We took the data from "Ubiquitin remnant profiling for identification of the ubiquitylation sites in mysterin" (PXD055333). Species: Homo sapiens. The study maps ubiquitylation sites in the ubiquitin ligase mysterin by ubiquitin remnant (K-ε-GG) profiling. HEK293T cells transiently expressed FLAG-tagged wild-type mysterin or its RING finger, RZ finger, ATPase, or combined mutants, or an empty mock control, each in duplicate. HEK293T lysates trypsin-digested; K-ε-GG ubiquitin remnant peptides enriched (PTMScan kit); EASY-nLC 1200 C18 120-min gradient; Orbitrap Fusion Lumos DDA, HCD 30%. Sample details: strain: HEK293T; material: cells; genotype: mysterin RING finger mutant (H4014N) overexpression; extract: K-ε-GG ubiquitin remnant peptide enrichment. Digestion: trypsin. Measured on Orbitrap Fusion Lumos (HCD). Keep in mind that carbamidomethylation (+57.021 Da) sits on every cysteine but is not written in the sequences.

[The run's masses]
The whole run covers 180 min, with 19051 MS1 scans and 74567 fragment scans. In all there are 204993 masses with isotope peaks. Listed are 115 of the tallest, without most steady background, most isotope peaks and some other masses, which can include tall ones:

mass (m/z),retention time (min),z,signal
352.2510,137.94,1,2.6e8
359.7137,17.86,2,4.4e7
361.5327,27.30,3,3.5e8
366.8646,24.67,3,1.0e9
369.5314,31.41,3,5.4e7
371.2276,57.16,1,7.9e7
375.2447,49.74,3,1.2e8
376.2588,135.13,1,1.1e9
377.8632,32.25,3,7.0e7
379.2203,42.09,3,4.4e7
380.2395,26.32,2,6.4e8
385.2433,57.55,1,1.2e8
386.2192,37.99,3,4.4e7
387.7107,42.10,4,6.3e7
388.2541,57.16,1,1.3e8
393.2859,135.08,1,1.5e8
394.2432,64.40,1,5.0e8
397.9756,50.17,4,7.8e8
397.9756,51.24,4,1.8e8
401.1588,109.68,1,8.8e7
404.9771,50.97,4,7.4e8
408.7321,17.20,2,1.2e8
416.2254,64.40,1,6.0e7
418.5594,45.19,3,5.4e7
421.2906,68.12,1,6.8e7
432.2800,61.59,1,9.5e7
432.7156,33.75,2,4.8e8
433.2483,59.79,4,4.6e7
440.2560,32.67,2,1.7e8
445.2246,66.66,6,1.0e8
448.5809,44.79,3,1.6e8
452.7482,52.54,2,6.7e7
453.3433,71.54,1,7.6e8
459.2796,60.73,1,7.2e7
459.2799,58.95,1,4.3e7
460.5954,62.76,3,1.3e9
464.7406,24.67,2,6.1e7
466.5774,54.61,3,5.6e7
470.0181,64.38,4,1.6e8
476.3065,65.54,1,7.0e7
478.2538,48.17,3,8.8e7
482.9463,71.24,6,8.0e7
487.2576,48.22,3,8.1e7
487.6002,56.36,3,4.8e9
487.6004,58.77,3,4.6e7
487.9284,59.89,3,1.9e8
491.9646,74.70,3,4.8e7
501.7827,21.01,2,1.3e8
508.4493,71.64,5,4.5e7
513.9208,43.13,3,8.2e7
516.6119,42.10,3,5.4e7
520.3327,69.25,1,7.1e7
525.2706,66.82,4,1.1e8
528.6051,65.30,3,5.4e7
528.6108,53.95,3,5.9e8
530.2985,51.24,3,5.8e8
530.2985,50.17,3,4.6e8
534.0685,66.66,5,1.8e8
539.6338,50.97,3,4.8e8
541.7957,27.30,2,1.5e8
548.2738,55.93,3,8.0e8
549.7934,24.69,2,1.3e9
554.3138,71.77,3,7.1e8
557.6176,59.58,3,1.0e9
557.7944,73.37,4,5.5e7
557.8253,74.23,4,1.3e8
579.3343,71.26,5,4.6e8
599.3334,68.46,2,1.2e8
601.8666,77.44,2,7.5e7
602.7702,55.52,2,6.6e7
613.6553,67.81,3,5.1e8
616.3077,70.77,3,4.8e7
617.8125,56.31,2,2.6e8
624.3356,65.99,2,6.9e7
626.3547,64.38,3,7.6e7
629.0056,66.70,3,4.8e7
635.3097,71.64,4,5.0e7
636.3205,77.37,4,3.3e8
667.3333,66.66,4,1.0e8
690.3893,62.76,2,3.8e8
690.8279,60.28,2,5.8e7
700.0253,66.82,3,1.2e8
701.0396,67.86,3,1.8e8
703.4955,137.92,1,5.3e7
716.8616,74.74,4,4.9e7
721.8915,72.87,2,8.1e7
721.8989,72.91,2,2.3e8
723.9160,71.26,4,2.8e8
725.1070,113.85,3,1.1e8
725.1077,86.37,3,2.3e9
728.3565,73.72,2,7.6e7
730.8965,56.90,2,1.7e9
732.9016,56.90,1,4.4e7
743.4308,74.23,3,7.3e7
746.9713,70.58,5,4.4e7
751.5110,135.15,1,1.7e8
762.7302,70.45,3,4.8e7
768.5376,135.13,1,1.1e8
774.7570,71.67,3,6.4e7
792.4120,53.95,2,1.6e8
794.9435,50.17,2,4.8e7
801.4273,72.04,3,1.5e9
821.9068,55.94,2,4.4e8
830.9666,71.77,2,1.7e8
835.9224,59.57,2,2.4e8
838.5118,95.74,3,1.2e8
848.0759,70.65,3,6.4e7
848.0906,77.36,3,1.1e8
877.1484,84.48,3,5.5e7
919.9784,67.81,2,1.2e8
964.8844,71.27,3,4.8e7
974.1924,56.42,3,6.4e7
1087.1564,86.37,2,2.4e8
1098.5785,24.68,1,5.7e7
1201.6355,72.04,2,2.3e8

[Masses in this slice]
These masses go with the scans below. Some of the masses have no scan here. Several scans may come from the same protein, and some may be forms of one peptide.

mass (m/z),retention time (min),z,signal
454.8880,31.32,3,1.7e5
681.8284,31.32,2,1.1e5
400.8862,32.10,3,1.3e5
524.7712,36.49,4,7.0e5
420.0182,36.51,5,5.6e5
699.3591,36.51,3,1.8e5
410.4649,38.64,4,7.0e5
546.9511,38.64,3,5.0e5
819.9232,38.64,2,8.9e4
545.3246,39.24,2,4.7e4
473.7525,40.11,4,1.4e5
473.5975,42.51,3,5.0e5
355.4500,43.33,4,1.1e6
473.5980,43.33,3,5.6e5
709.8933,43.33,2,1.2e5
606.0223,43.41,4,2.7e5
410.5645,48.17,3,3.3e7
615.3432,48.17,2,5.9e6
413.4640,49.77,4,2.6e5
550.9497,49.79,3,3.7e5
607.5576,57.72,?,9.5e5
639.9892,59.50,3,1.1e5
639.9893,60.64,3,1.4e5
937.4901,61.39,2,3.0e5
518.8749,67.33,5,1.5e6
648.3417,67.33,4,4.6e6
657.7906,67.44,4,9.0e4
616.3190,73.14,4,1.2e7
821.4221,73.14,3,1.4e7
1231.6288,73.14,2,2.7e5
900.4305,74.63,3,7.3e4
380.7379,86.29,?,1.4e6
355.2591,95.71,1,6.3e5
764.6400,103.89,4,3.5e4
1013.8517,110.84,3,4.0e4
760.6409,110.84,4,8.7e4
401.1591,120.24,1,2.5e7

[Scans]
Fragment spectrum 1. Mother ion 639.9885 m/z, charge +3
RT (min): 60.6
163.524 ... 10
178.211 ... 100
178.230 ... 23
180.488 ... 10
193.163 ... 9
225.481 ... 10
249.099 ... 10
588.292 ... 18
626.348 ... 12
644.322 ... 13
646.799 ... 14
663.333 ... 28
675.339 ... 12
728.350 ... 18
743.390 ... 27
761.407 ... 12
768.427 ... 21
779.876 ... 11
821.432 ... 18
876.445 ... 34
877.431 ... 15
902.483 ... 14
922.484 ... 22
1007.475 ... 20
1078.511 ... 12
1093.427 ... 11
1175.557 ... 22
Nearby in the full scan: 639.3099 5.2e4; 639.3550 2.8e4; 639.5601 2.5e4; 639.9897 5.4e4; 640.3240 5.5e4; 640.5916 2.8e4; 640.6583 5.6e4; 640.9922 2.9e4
Candidates, best first:
1. AGK(+114.04)LCVPAMNVNDSVTK [90%]
Annotated peaks: 588.292 (y11++), 644.322 (b5), 663.333 (y6), 743.390 (b6), 876.445 (y8), 877.431 (b16-H2O++)

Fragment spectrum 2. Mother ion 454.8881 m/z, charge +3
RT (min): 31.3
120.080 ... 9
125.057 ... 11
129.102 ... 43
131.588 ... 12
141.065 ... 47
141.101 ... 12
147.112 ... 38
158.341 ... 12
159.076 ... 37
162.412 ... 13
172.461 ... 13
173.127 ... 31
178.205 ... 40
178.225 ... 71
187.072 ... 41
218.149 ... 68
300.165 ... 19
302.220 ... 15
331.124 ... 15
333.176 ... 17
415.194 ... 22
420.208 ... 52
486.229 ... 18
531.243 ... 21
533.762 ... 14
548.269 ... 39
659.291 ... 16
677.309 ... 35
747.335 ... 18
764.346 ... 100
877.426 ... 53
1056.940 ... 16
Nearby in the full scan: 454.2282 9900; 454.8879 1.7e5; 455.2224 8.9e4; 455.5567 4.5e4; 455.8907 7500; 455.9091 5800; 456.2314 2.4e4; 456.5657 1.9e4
Candidates, best first:
1. ADGK(+114.04)ISEQSDAK [99%]
Annotated peaks: 129.102 (y1-H2O), 147.112 (y1), 159.076 (a2), 187.072 (b2), 218.149 (y2), 300.165 (b5++), 331.124 (int(QSD)), 333.176 (y3), 415.194 (int(DGK(+114.04))), 420.208 (y4), 486.229 (b4), 531.243 (y5-NH3), 548.269 (y5), 659.291 (y6-H2O), 677.309 (y6), 764.346 (y7), 877.426 (y8)

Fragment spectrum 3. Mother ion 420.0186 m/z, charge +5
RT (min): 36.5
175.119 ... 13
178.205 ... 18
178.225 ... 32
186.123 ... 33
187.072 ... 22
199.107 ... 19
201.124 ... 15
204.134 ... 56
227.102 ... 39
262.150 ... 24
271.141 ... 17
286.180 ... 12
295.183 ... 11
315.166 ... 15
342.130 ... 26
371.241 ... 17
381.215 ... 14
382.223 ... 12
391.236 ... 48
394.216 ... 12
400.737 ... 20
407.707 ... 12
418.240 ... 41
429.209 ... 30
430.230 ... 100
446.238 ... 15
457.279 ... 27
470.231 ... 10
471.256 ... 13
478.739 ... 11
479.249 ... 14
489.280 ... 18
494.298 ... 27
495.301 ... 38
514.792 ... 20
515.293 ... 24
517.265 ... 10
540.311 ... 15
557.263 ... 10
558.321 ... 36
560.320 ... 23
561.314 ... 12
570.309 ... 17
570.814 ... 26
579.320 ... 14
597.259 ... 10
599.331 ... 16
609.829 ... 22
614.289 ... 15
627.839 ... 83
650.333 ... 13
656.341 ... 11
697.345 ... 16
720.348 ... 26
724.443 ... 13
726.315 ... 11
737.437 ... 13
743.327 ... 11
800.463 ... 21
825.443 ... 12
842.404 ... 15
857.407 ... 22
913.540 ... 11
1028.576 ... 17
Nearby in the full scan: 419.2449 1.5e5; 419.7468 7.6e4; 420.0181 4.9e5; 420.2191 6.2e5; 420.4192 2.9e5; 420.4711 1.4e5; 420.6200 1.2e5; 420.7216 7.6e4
Candidates, best first:
1. VGKNEQGEPEDLK(+114.04)KPEGK [95%]
Annotated peaks: 186.123 (y2-H2O), 204.134 (y2), 315.166 (y3-H2O), 342.130 (int(PED)), 400.737 (y6++), 429.209 (int(GKNE)), 430.230 (y4), 457.279 (y7++), 470.231 (b9++), 471.256 (int(DLK(+114.04))), 514.792 (y8++), 515.293 (y8++ M+1), 540.311 (y5-H2O), 558.321 (y5), 570.309 (y9-H2O++), 579.320 (y9++), 627.839 (y10++), 656.341 (b6), 800.463 (y6), 842.404 (b8), 913.540 (y7), 1028.576 (y8)

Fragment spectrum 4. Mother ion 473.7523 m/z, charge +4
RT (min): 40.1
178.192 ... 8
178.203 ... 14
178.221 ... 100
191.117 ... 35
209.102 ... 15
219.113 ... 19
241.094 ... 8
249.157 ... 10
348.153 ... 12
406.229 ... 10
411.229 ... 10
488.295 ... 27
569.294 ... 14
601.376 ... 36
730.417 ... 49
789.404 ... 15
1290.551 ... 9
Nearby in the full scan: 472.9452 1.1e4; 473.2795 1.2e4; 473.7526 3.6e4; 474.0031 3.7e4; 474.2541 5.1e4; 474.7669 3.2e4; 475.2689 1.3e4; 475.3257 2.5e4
Candidates, best first:
1. HAVSEGTKAVTK(+114.04)YTSAK [40%]
2. HAVSEGTK(+114.04)AVTKYTSAK [20%]
3. something unlisted [40%]
The peaks do not settle the modification site.
Annotated peaks (best match): 209.102 (b2), 406.229 (y4), 569.294 (y5)

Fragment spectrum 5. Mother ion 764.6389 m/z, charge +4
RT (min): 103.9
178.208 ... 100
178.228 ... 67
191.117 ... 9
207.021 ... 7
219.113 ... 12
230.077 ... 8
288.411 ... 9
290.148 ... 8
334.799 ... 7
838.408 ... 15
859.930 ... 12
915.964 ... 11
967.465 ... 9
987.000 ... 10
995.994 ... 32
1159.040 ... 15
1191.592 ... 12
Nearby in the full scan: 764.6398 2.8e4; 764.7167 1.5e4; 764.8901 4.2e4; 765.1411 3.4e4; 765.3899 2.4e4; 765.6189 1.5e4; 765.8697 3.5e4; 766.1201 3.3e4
Candidates, best first:
1. AFAASLLDYIGSQAQYLHTFM(+15.99)AITHAAK [60%]
2. something unlisted [40%]
Annotated peaks: 191.117 (a2), 219.113 (b2), 290.148 (b3), 859.930 (y15++), 967.465 (y17++), 987.000 (y18-H2O++), 995.994 (y18++), 1191.592 (y21++)

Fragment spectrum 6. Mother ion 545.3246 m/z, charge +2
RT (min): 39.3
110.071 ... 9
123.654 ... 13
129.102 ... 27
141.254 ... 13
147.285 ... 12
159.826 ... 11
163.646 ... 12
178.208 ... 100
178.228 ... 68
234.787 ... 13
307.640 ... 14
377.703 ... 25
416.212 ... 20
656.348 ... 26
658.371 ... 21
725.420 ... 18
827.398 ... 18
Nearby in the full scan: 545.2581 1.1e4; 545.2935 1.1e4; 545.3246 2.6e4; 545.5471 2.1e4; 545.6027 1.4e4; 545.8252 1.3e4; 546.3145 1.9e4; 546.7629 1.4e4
Candidates, best first:
1. KHVVPLPDGK [60%]
2. something unlisted [40%]
Annotated peaks: 110.071 (immonium H), 129.102 (y1-H2O), 416.212 (y4), 725.420 (y7)

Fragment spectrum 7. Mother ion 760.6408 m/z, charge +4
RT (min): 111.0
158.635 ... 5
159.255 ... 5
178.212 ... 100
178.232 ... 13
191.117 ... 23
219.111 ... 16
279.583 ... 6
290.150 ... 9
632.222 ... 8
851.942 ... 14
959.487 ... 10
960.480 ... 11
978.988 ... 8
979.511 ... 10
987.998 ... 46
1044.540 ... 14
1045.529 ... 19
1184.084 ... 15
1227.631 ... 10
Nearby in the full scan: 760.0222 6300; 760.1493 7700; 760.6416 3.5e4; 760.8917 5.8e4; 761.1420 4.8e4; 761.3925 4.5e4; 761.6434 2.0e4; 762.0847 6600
Candidates, best first:
1. AFAASLLDYIGSQAQYLHTFMAITHAAK [90%]
Annotated peaks: 191.117 (a2), 219.111 (b2), 290.150 (b3), 851.942 (y15++), 959.487 (y17++), 978.988 (y18-H2O++), 987.998 (y18++), 1044.540 (y19++), 1227.631 (y11)

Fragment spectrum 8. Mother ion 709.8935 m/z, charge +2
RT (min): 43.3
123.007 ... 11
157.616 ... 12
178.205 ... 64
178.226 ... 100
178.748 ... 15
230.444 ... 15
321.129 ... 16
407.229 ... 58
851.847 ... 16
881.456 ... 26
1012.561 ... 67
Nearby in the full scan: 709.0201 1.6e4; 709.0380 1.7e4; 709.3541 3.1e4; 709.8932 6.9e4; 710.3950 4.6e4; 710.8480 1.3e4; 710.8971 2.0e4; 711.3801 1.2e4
Candidates, best first:
1. KHLDK(+114.04)YIPYK [45%]
2. K(+114.04)HLDKYIPYK [15%]
3. something unlisted [40%]
The peaks do not settle the modification site.
Annotated peaks (best match): 407.229 (y3), 881.456 (b6-H2O), 1012.561 (b7)

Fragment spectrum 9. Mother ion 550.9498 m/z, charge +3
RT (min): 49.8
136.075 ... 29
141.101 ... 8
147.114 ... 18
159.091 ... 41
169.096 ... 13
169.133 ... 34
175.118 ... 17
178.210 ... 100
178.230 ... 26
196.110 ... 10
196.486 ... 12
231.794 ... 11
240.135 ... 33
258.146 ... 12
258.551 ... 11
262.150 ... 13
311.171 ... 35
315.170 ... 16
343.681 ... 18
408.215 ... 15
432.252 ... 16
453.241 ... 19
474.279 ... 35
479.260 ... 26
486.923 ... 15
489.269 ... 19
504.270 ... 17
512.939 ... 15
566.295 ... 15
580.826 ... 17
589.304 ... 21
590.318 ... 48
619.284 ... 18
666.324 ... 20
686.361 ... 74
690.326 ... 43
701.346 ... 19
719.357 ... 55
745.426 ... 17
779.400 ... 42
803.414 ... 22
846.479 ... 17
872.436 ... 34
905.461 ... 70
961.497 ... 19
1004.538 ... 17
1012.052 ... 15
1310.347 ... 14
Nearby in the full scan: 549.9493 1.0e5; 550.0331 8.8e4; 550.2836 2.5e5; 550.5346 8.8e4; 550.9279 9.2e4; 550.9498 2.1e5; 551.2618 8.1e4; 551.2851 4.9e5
Candidates, best first:
1. SQVDHVIWPDGK(+114.04)R [99%]
Annotated peaks: 159.091 (immonium W), 175.118 (y1), 315.170 (b3), 343.681 (y5++), 474.279 (y3), 589.304 (y4), 666.324 (b6), 686.361 (y5), 779.400 (b7), 872.436 (y6)

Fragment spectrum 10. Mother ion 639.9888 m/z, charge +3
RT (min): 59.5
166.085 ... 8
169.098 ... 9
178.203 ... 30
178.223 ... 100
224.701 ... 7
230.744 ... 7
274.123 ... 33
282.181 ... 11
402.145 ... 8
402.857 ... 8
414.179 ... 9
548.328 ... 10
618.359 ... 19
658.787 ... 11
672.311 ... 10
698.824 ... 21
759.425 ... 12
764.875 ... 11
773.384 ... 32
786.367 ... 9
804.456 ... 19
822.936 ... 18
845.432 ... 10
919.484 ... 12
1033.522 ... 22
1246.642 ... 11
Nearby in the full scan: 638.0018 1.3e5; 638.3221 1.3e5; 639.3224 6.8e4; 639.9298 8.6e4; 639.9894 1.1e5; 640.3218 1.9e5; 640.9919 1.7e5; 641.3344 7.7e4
Candidates, best first:
1. LCVPAMNVNDSVTK(+114.04)QK [98%]
Annotated peaks: 169.098 (int(PA)), 274.123 (b2), 414.179 (int(PAMN)), 618.359 (y4), 672.311 (b6), 764.875 (y13-NH3++), 773.384 (y13++), 786.367 (b7), 804.456 (y6), 822.936 (y14++), 919.484 (y7), 1033.522 (y8), 1246.642 (y10)

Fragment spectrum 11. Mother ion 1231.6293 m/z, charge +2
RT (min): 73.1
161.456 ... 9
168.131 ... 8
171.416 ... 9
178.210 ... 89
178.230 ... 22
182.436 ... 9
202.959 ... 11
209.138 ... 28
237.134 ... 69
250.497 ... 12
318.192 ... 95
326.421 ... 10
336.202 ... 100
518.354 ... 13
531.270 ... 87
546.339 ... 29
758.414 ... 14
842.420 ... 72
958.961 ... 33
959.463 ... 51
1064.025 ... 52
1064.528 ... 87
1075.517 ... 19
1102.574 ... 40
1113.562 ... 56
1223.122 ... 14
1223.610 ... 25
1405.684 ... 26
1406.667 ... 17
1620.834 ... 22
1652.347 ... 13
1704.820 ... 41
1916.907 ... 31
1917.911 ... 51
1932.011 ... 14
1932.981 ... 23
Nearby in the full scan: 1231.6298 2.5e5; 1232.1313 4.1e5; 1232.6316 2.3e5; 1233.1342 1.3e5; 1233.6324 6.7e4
Candidates, best first:
1. HVVPLPDGK(+114.04)STDFLPVDCPVR [90%]
Annotated peaks: 209.138 (a2), 237.134 (b2), 318.192 (b3-H2O), 336.202 (b3), 531.270 (y4), 546.339 (b5), 758.414 (b7), 842.420 (y7), 958.961 (y16++), 959.463 (y16++ M+1), 1064.025 (y18++), 1064.528 (y18++ M+1), 1102.574 (y9), 1113.562 (y19++), 1223.122 (p-NH3++), 1405.684 (y12), 1620.834 (b14), 1704.820 (y14), 1916.907 (y16), 1917.911 (y16 M+1), 1932.011 (b17)

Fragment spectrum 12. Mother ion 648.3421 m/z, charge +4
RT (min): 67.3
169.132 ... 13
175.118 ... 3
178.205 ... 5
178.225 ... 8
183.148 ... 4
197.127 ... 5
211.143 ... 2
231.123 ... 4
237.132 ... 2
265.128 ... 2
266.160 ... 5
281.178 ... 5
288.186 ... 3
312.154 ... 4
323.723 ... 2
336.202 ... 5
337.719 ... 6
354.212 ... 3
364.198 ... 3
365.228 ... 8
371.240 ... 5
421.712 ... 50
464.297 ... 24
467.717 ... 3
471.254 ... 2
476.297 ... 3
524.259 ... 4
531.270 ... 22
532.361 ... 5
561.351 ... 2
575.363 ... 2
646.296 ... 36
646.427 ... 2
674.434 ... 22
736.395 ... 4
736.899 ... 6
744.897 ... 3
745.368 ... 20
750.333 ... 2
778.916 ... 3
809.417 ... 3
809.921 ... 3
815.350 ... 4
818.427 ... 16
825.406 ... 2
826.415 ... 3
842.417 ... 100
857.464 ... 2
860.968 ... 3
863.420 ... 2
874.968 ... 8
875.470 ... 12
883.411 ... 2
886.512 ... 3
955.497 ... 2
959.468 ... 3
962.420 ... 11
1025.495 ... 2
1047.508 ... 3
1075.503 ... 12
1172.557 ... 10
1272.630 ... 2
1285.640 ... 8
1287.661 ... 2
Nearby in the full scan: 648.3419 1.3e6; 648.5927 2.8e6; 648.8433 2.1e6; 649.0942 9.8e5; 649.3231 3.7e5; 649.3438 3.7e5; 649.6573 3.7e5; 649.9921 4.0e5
Compared with scan 11, this peptide measures about 128.10 Da heavier. Recurring here: that scan's y4 and y7. Shifted by that mass: that scan's b2 to 365.228 (b3 here), b3 to 464.297 (b4 here), b5 to 674.434 (b6 here), b7 to 886.512 (b8 here).
Candidates, best first:
1. KHVVPLPDGK(+114.04)STDFLPVDCPVR [99%]
Annotated peaks: 169.132 (int(VP-CO)), 175.118 (y1), 183.148 (int(PL-CO)), 197.127 (int(VP)), 211.143 (int(PL)), 237.132 (int(HV)), 266.160 (b2), 281.178 (b5++), 312.154 (int(PVD)), 336.202 (int(HVV)), 337.719 (b6++), 354.212 (y3-NH3), 365.228 (b3), 371.240 (y3), 421.712 (y7++), 464.297 (b4), 531.270 (y4), 561.351 (b5), 646.296 (y5), 674.434 (b6), 744.897 (b13++), 745.368 (y6), 809.417 (b14-H2O++), 809.921 (b14-H2O++ M+1), 818.427 (b14++), 842.417 (y7), 874.968 (b15++), 875.470 (b15++ M+1), 886.512 (b8), 955.497 (y8)

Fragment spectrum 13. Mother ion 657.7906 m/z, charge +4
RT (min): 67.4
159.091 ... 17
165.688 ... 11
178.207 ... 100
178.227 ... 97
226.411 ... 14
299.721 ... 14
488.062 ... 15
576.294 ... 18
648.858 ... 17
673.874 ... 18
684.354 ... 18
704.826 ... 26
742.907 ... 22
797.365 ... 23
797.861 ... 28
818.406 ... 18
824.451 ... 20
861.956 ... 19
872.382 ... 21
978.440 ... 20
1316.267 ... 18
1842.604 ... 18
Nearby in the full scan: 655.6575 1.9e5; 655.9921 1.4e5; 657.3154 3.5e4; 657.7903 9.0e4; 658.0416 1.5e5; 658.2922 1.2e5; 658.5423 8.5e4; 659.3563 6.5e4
Candidates, best first:
1. GGEEFGESK(+114.04)WDSNICELHYTR [60%]
2. something unlisted [40%]
Annotated peaks: 159.091 (immonium W), 576.294 (y4), 797.365 (y12++), 797.861 (y12++ M+1), 818.406 (y6), 978.440 (y7)

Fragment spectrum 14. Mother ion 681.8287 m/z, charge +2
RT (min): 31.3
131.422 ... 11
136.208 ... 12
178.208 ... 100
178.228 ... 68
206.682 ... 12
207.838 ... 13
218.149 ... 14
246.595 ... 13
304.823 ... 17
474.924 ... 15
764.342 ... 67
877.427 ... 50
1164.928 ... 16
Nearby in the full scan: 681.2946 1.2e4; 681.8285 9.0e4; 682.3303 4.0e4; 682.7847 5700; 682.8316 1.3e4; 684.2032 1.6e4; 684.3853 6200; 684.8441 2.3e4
The same neutral mass as scan 2, in a different charge state and at about the same time. Recurring here: scan 2's y2, y7 and y8.
Candidates, best first:
1. ADGK(+114.04)ISEQSDAK [90%]
Annotated peaks: 218.149 (y2), 764.342 (y7), 877.427 (y8)

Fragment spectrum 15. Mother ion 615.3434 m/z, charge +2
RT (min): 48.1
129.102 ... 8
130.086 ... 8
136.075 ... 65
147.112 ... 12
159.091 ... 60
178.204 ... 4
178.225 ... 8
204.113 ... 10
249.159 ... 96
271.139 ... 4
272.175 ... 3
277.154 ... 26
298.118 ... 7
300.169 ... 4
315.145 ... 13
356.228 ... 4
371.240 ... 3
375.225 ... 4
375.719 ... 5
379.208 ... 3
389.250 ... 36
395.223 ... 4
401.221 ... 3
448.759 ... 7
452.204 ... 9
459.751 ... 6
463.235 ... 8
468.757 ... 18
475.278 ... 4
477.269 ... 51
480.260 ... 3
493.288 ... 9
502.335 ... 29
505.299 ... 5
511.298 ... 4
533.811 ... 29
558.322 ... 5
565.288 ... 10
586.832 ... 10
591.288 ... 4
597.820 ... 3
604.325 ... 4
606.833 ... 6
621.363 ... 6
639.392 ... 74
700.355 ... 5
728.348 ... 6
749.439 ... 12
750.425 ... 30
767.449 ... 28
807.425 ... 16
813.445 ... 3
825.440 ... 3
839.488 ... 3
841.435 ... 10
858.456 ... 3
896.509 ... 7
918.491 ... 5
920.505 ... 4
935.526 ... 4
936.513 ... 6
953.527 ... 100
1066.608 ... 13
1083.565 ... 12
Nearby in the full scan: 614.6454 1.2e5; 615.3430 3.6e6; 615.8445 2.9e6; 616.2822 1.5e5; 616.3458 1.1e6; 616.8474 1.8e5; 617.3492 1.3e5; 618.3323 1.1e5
Candidates, best first:
1. YLWQHLK(+114.04)K [99%]
Annotated peaks: 129.102 (y1-H2O), 130.086 (y1-NH3), 136.075 (immonium Y), 147.112 (y1), 159.091 (immonium W), 249.159 (a2), 272.175 (int(LW-CO)), 277.154 (b2), 300.169 (int(LW)), 315.145 (int(WQ)), 356.228 (int(LK(+114.04))), 371.240 (y2-H2O), 375.719 (y5-NH3++), 379.208 (int(QHL)), 389.250 (y2), 452.204 (int(WQH)), 463.235 (b3), 468.757 (y6-NH3++), 477.269 (y6++), 493.288 (int(HLK(+114.04))), 502.335 (y3), 533.811 (y7++), 565.288 (int(LWQH)), 591.288 (b4), 606.833 (p-NH3++), 639.392 (y4), 700.355 (a5), 728.348 (b5), 750.425 (y5-NH3), 767.449 (y5), 813.445 (a6), 841.435 (b6), 936.513 (y6-NH3), 953.527 (y6), 1066.608 (y7), 1083.565 (b7)

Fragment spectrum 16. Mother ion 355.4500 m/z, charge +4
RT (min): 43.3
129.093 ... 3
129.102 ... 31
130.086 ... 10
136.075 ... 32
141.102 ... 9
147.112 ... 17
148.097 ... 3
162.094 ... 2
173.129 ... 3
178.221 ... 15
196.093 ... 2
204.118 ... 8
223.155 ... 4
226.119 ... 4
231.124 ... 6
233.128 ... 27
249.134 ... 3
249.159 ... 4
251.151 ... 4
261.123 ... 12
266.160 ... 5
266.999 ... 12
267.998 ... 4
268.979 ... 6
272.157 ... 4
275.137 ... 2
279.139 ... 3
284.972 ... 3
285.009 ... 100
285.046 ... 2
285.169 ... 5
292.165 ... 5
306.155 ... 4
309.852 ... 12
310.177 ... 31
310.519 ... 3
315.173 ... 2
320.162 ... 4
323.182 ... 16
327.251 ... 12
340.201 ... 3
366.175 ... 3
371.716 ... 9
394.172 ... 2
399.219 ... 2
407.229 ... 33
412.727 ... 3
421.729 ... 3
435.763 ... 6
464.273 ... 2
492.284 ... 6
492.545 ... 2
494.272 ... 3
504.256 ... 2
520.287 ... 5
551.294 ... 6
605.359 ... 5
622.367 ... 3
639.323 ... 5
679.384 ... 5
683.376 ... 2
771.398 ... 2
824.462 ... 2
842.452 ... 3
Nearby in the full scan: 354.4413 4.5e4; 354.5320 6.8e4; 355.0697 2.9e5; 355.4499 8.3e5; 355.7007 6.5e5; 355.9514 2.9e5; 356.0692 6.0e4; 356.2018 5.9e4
Candidates, best first:
1. KHLDK(+114.04)YIPYK [98%]
Annotated peaks: 129.102 (y1-H2O), 130.086 (y1-NH3), 136.075 (immonium Y), 147.112 (y1), 204.118 (y3++), 249.134 (b2-NH3), 266.160 (b2), 292.165 (y2-H2O), 310.177 (y2), 366.175 (int(HLD)), 407.229 (y3), 494.272 (b4), 683.376 (y5)

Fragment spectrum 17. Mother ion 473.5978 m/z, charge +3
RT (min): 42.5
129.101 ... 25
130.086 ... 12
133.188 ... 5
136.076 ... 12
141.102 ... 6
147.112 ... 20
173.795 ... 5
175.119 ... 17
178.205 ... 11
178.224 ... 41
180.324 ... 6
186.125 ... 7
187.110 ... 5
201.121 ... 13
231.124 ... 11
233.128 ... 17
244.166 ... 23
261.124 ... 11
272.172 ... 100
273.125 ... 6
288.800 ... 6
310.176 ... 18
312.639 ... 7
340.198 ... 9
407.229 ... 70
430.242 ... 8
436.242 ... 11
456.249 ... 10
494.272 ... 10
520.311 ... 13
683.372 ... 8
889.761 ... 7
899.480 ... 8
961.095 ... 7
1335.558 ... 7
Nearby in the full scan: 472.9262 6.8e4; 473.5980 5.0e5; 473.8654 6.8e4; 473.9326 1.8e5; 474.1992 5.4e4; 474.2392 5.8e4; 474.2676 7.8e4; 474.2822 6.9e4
Same neutral mass as scan 16, in a different charge state. The peaks in common include scan 16's b4, y1, y2, y3 and y5.
Candidates, best first:
1. KHLDK(+114.04)YIPYK [99%]
Annotated peaks: 129.101 (y1-H2O), 130.086 (y1-NH3), 136.076 (immonium Y), 147.112 (y1), 310.176 (y2), 407.229 (y3), 494.272 (b4), 520.311 (y4), 683.372 (y5), 899.480 (b6)

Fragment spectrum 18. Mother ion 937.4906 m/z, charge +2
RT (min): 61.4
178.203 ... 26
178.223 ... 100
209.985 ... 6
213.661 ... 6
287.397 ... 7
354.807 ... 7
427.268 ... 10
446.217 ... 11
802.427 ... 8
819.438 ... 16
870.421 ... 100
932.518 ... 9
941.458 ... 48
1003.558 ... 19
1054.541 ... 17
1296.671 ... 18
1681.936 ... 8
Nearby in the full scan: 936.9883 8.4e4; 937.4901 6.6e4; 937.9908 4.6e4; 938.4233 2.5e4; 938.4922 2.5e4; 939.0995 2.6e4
Candidates, best first: not identified

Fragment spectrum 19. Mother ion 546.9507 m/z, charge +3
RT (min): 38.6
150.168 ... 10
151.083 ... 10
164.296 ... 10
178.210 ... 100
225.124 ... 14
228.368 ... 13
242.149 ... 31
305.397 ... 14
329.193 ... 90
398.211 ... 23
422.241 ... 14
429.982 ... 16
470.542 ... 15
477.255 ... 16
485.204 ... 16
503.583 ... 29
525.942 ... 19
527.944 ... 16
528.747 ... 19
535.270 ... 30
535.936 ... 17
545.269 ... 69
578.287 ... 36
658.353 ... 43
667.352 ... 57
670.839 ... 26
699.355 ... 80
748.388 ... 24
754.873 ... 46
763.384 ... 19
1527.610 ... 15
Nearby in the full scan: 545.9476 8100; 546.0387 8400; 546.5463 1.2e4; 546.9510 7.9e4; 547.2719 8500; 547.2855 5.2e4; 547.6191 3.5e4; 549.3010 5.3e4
Candidates, best first:
1. LQK(+114.04)VM(+15.99)NHITDGPR [99%]
Annotated peaks: 225.124 (b2-NH3), 242.149 (b2), 329.193 (y3), 398.211 (y7++), 528.747 (y9++), 545.269 (y5), 578.287 (y10++), 658.353 (y6), 667.352 (y11-CH4SO++), 699.355 (y11++), 754.873 (y12-NH3++), 763.384 (y12++)

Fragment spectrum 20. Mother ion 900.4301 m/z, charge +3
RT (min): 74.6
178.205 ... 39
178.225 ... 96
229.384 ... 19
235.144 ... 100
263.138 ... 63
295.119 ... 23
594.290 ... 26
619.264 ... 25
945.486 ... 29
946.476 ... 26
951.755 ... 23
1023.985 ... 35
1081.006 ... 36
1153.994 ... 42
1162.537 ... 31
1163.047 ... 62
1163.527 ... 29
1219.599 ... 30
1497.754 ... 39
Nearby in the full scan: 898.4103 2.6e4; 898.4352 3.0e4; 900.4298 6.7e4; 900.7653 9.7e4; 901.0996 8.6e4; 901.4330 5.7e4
Candidates, best first:
1. YVIYNGESFEYEFIYK(+114.04)HQQK [85%]
2. YVIYNGESFEYEFIYKHQQK(+114.04) [5%]
The peaks do not settle the modification site.
Annotated peaks (best match): 235.144 (a2), 263.138 (b2), 945.486 (y6), 1023.985 (y15++), 1081.006 (y16++), 1162.537 (y17++), 1163.047 (y17++ M+1), 1497.754 (y10)

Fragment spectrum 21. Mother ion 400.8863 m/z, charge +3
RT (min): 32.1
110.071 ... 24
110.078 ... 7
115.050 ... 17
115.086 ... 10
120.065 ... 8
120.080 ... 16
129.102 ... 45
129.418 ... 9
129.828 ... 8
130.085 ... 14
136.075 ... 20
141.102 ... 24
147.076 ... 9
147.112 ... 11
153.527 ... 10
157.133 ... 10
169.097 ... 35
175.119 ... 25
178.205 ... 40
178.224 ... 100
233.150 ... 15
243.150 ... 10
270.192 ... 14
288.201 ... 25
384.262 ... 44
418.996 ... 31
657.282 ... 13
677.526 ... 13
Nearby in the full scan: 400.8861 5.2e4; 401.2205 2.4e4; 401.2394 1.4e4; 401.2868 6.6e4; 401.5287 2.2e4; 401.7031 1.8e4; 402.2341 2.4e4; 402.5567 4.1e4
Candidates, best first: no reliable match

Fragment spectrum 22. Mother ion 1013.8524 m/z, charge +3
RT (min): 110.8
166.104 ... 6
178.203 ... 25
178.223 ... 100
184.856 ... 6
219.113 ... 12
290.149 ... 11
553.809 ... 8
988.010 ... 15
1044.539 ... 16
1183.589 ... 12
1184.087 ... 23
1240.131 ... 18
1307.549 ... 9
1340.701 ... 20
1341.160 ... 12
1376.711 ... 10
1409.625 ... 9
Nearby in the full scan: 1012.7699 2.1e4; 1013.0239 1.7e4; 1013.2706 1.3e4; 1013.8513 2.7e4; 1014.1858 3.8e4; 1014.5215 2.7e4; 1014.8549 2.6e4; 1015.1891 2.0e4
The same neutral mass as scan 7, at another charge and at about the same time. Recurring here: scan 7's b2, b3, y18++ and y19++.
Candidates, best first:
1. AFAASLLDYIGSQAQYLHTFMAITHAAK [90%]
Annotated peaks: 219.113 (b2), 290.149 (b3), 988.010 (y18++), 1044.539 (y19++), 1183.589 (y21++), 1184.087 (y21++ M+1), 1240.131 (y22++), 1340.701 (y12)

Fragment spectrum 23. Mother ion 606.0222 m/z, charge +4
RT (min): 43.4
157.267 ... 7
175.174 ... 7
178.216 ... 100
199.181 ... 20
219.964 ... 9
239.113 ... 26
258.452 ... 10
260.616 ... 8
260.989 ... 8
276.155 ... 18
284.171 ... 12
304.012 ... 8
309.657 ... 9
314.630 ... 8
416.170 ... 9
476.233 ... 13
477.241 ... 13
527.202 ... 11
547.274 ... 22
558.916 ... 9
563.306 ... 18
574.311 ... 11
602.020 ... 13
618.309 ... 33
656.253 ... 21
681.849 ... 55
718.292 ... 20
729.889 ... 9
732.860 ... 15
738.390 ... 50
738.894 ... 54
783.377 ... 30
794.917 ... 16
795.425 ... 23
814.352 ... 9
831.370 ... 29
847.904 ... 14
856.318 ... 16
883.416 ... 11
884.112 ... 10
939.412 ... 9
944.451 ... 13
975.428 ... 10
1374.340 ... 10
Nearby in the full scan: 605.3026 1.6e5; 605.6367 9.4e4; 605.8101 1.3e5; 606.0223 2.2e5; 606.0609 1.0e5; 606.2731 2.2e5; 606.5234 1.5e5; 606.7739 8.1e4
Candidates, best first:
1. THCQEAETK(+114.04)TKDEMAAAEEK [70%]
2. THCQEAETKTK(+114.04)DEMAAAEEK [30%]
The peaks do not settle the modification site.
Annotated peaks (best match): 239.113 (b2), 276.155 (y2), 309.657 (y6++), 476.233 (y4), 527.202 (b4), 547.274 (y5), 618.309 (y6), 656.253 (b5), 732.860 (y12++), 783.377 (y13++), 847.904 (y14++), 856.318 (b7), 883.416 (y15++), 939.412 (y16-NH3++)

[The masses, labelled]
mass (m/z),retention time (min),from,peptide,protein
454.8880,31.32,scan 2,ADGK(+114.04)ISEQSDAK,ATP5F1A
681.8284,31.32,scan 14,ADGK(+114.04)ISEQSDAK,ATP5F1A
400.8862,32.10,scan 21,unlabelled,-
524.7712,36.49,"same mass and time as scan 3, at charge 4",VGKNEQGEPEDLK(+114.04)KPEGK,RNF213
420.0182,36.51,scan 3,VGKNEQGEPEDLK(+114.04)KPEGK,RNF213
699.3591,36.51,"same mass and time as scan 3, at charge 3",VGKNEQGEPEDLK(+114.04)KPEGK,RNF213
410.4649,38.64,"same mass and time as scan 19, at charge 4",LQK(+114.04)VM(+15.99)NHITDGPR,RNF213
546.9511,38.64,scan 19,LQK(+114.04)VM(+15.99)NHITDGPR,RNF213
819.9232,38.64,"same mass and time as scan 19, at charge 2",LQK(+114.04)VM(+15.99)NHITDGPR,RNF213
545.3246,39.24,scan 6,KHVVPLPDGK (uncertain),"RNF213, if the peptide is right"
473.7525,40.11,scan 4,HAVSEGTKAVTK(+114.04)YTSAK (only a guess),"H2BC12 (or a close relative), if the peptide is right"
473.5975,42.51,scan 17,KHLDK(+114.04)YIPYK,RNF213
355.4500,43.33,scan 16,KHLDK(+114.04)YIPYK,RNF213
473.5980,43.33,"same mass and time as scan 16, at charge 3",KHLDK(+114.04)YIPYK,RNF213
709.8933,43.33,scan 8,KHLDK(+114.04)YIPYK (only a guess),"RNF213, if the peptide is right"
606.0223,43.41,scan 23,THCQEAETK(+114.04)TKDEMAAAEEK (site uncertain),RNF213
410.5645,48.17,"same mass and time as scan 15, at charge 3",YLWQHLK(+114.04)K,RNF213
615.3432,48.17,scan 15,YLWQHLK(+114.04)K,RNF213
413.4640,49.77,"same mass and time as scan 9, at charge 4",SQVDHVIWPDGK(+114.04)R,AHCYL1 (or a close relative)
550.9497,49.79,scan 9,SQVDHVIWPDGK(+114.04)R,AHCYL1 (or a close relative)
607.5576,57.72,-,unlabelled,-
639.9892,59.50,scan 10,LCVPAMNVNDSVTK(+114.04)QK,AHCYL1 (or a close relative)
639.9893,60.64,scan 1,AGK(+114.04)LCVPAMNVNDSVTK,AHCYL1 (or a close relative)
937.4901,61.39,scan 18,unlabelled,-
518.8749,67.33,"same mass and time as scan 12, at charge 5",KHVVPLPDGK(+114.04)STDFLPVDCPVR,RNF213
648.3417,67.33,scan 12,KHVVPLPDGK(+114.04)STDFLPVDCPVR,RNF213
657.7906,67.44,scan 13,GGEEFGESK(+114.04)WDSNICELHYTR (uncertain),"RNF213, if the peptide is right"
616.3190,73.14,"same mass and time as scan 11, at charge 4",HVVPLPDGK(+114.04)STDFLPVDCPVR,RNF213
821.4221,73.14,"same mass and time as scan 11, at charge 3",HVVPLPDGK(+114.04)STDFLPVDCPVR,RNF213
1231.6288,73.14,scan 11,HVVPLPDGK(+114.04)STDFLPVDCPVR,RNF213
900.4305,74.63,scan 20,YVIYNGESFEYEFIYK(+114.04)HQQK (site uncertain),RNF213
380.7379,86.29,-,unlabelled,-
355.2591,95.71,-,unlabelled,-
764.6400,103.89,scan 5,AFAASLLDYIGSQAQYLHTFM(+15.99)AITHAAK (uncertain),"DNAJC13, if the peptide is right"
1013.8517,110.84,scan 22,AFAASLLDYIGSQAQYLHTFMAITHAAK,DNAJC13
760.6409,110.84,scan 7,AFAASLLDYIGSQAQYLHTFMAITHAAK,DNAJC13
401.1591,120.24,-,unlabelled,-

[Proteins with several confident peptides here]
- Scans 1, 9 and 10: 3 peptides of S-adenosylhomocysteine hydrolase-like protein 1 (AHCYL1, O43865). These scans cover residues 268-286 and 421-433 of its 530 residues. Each could also come from a close relative.
- Scans 3, 11, 12, 15, 16, 17, 19, 20 and 23: 8 peptides of E3 ubiquitin-protein ligase RNF213 (RNF213, Q63HN8). These scans cover residues 308-345, 442-471, 507-519 and 589-617 of its 5207 residues. Scans 6, 8 and 13 may belong here too.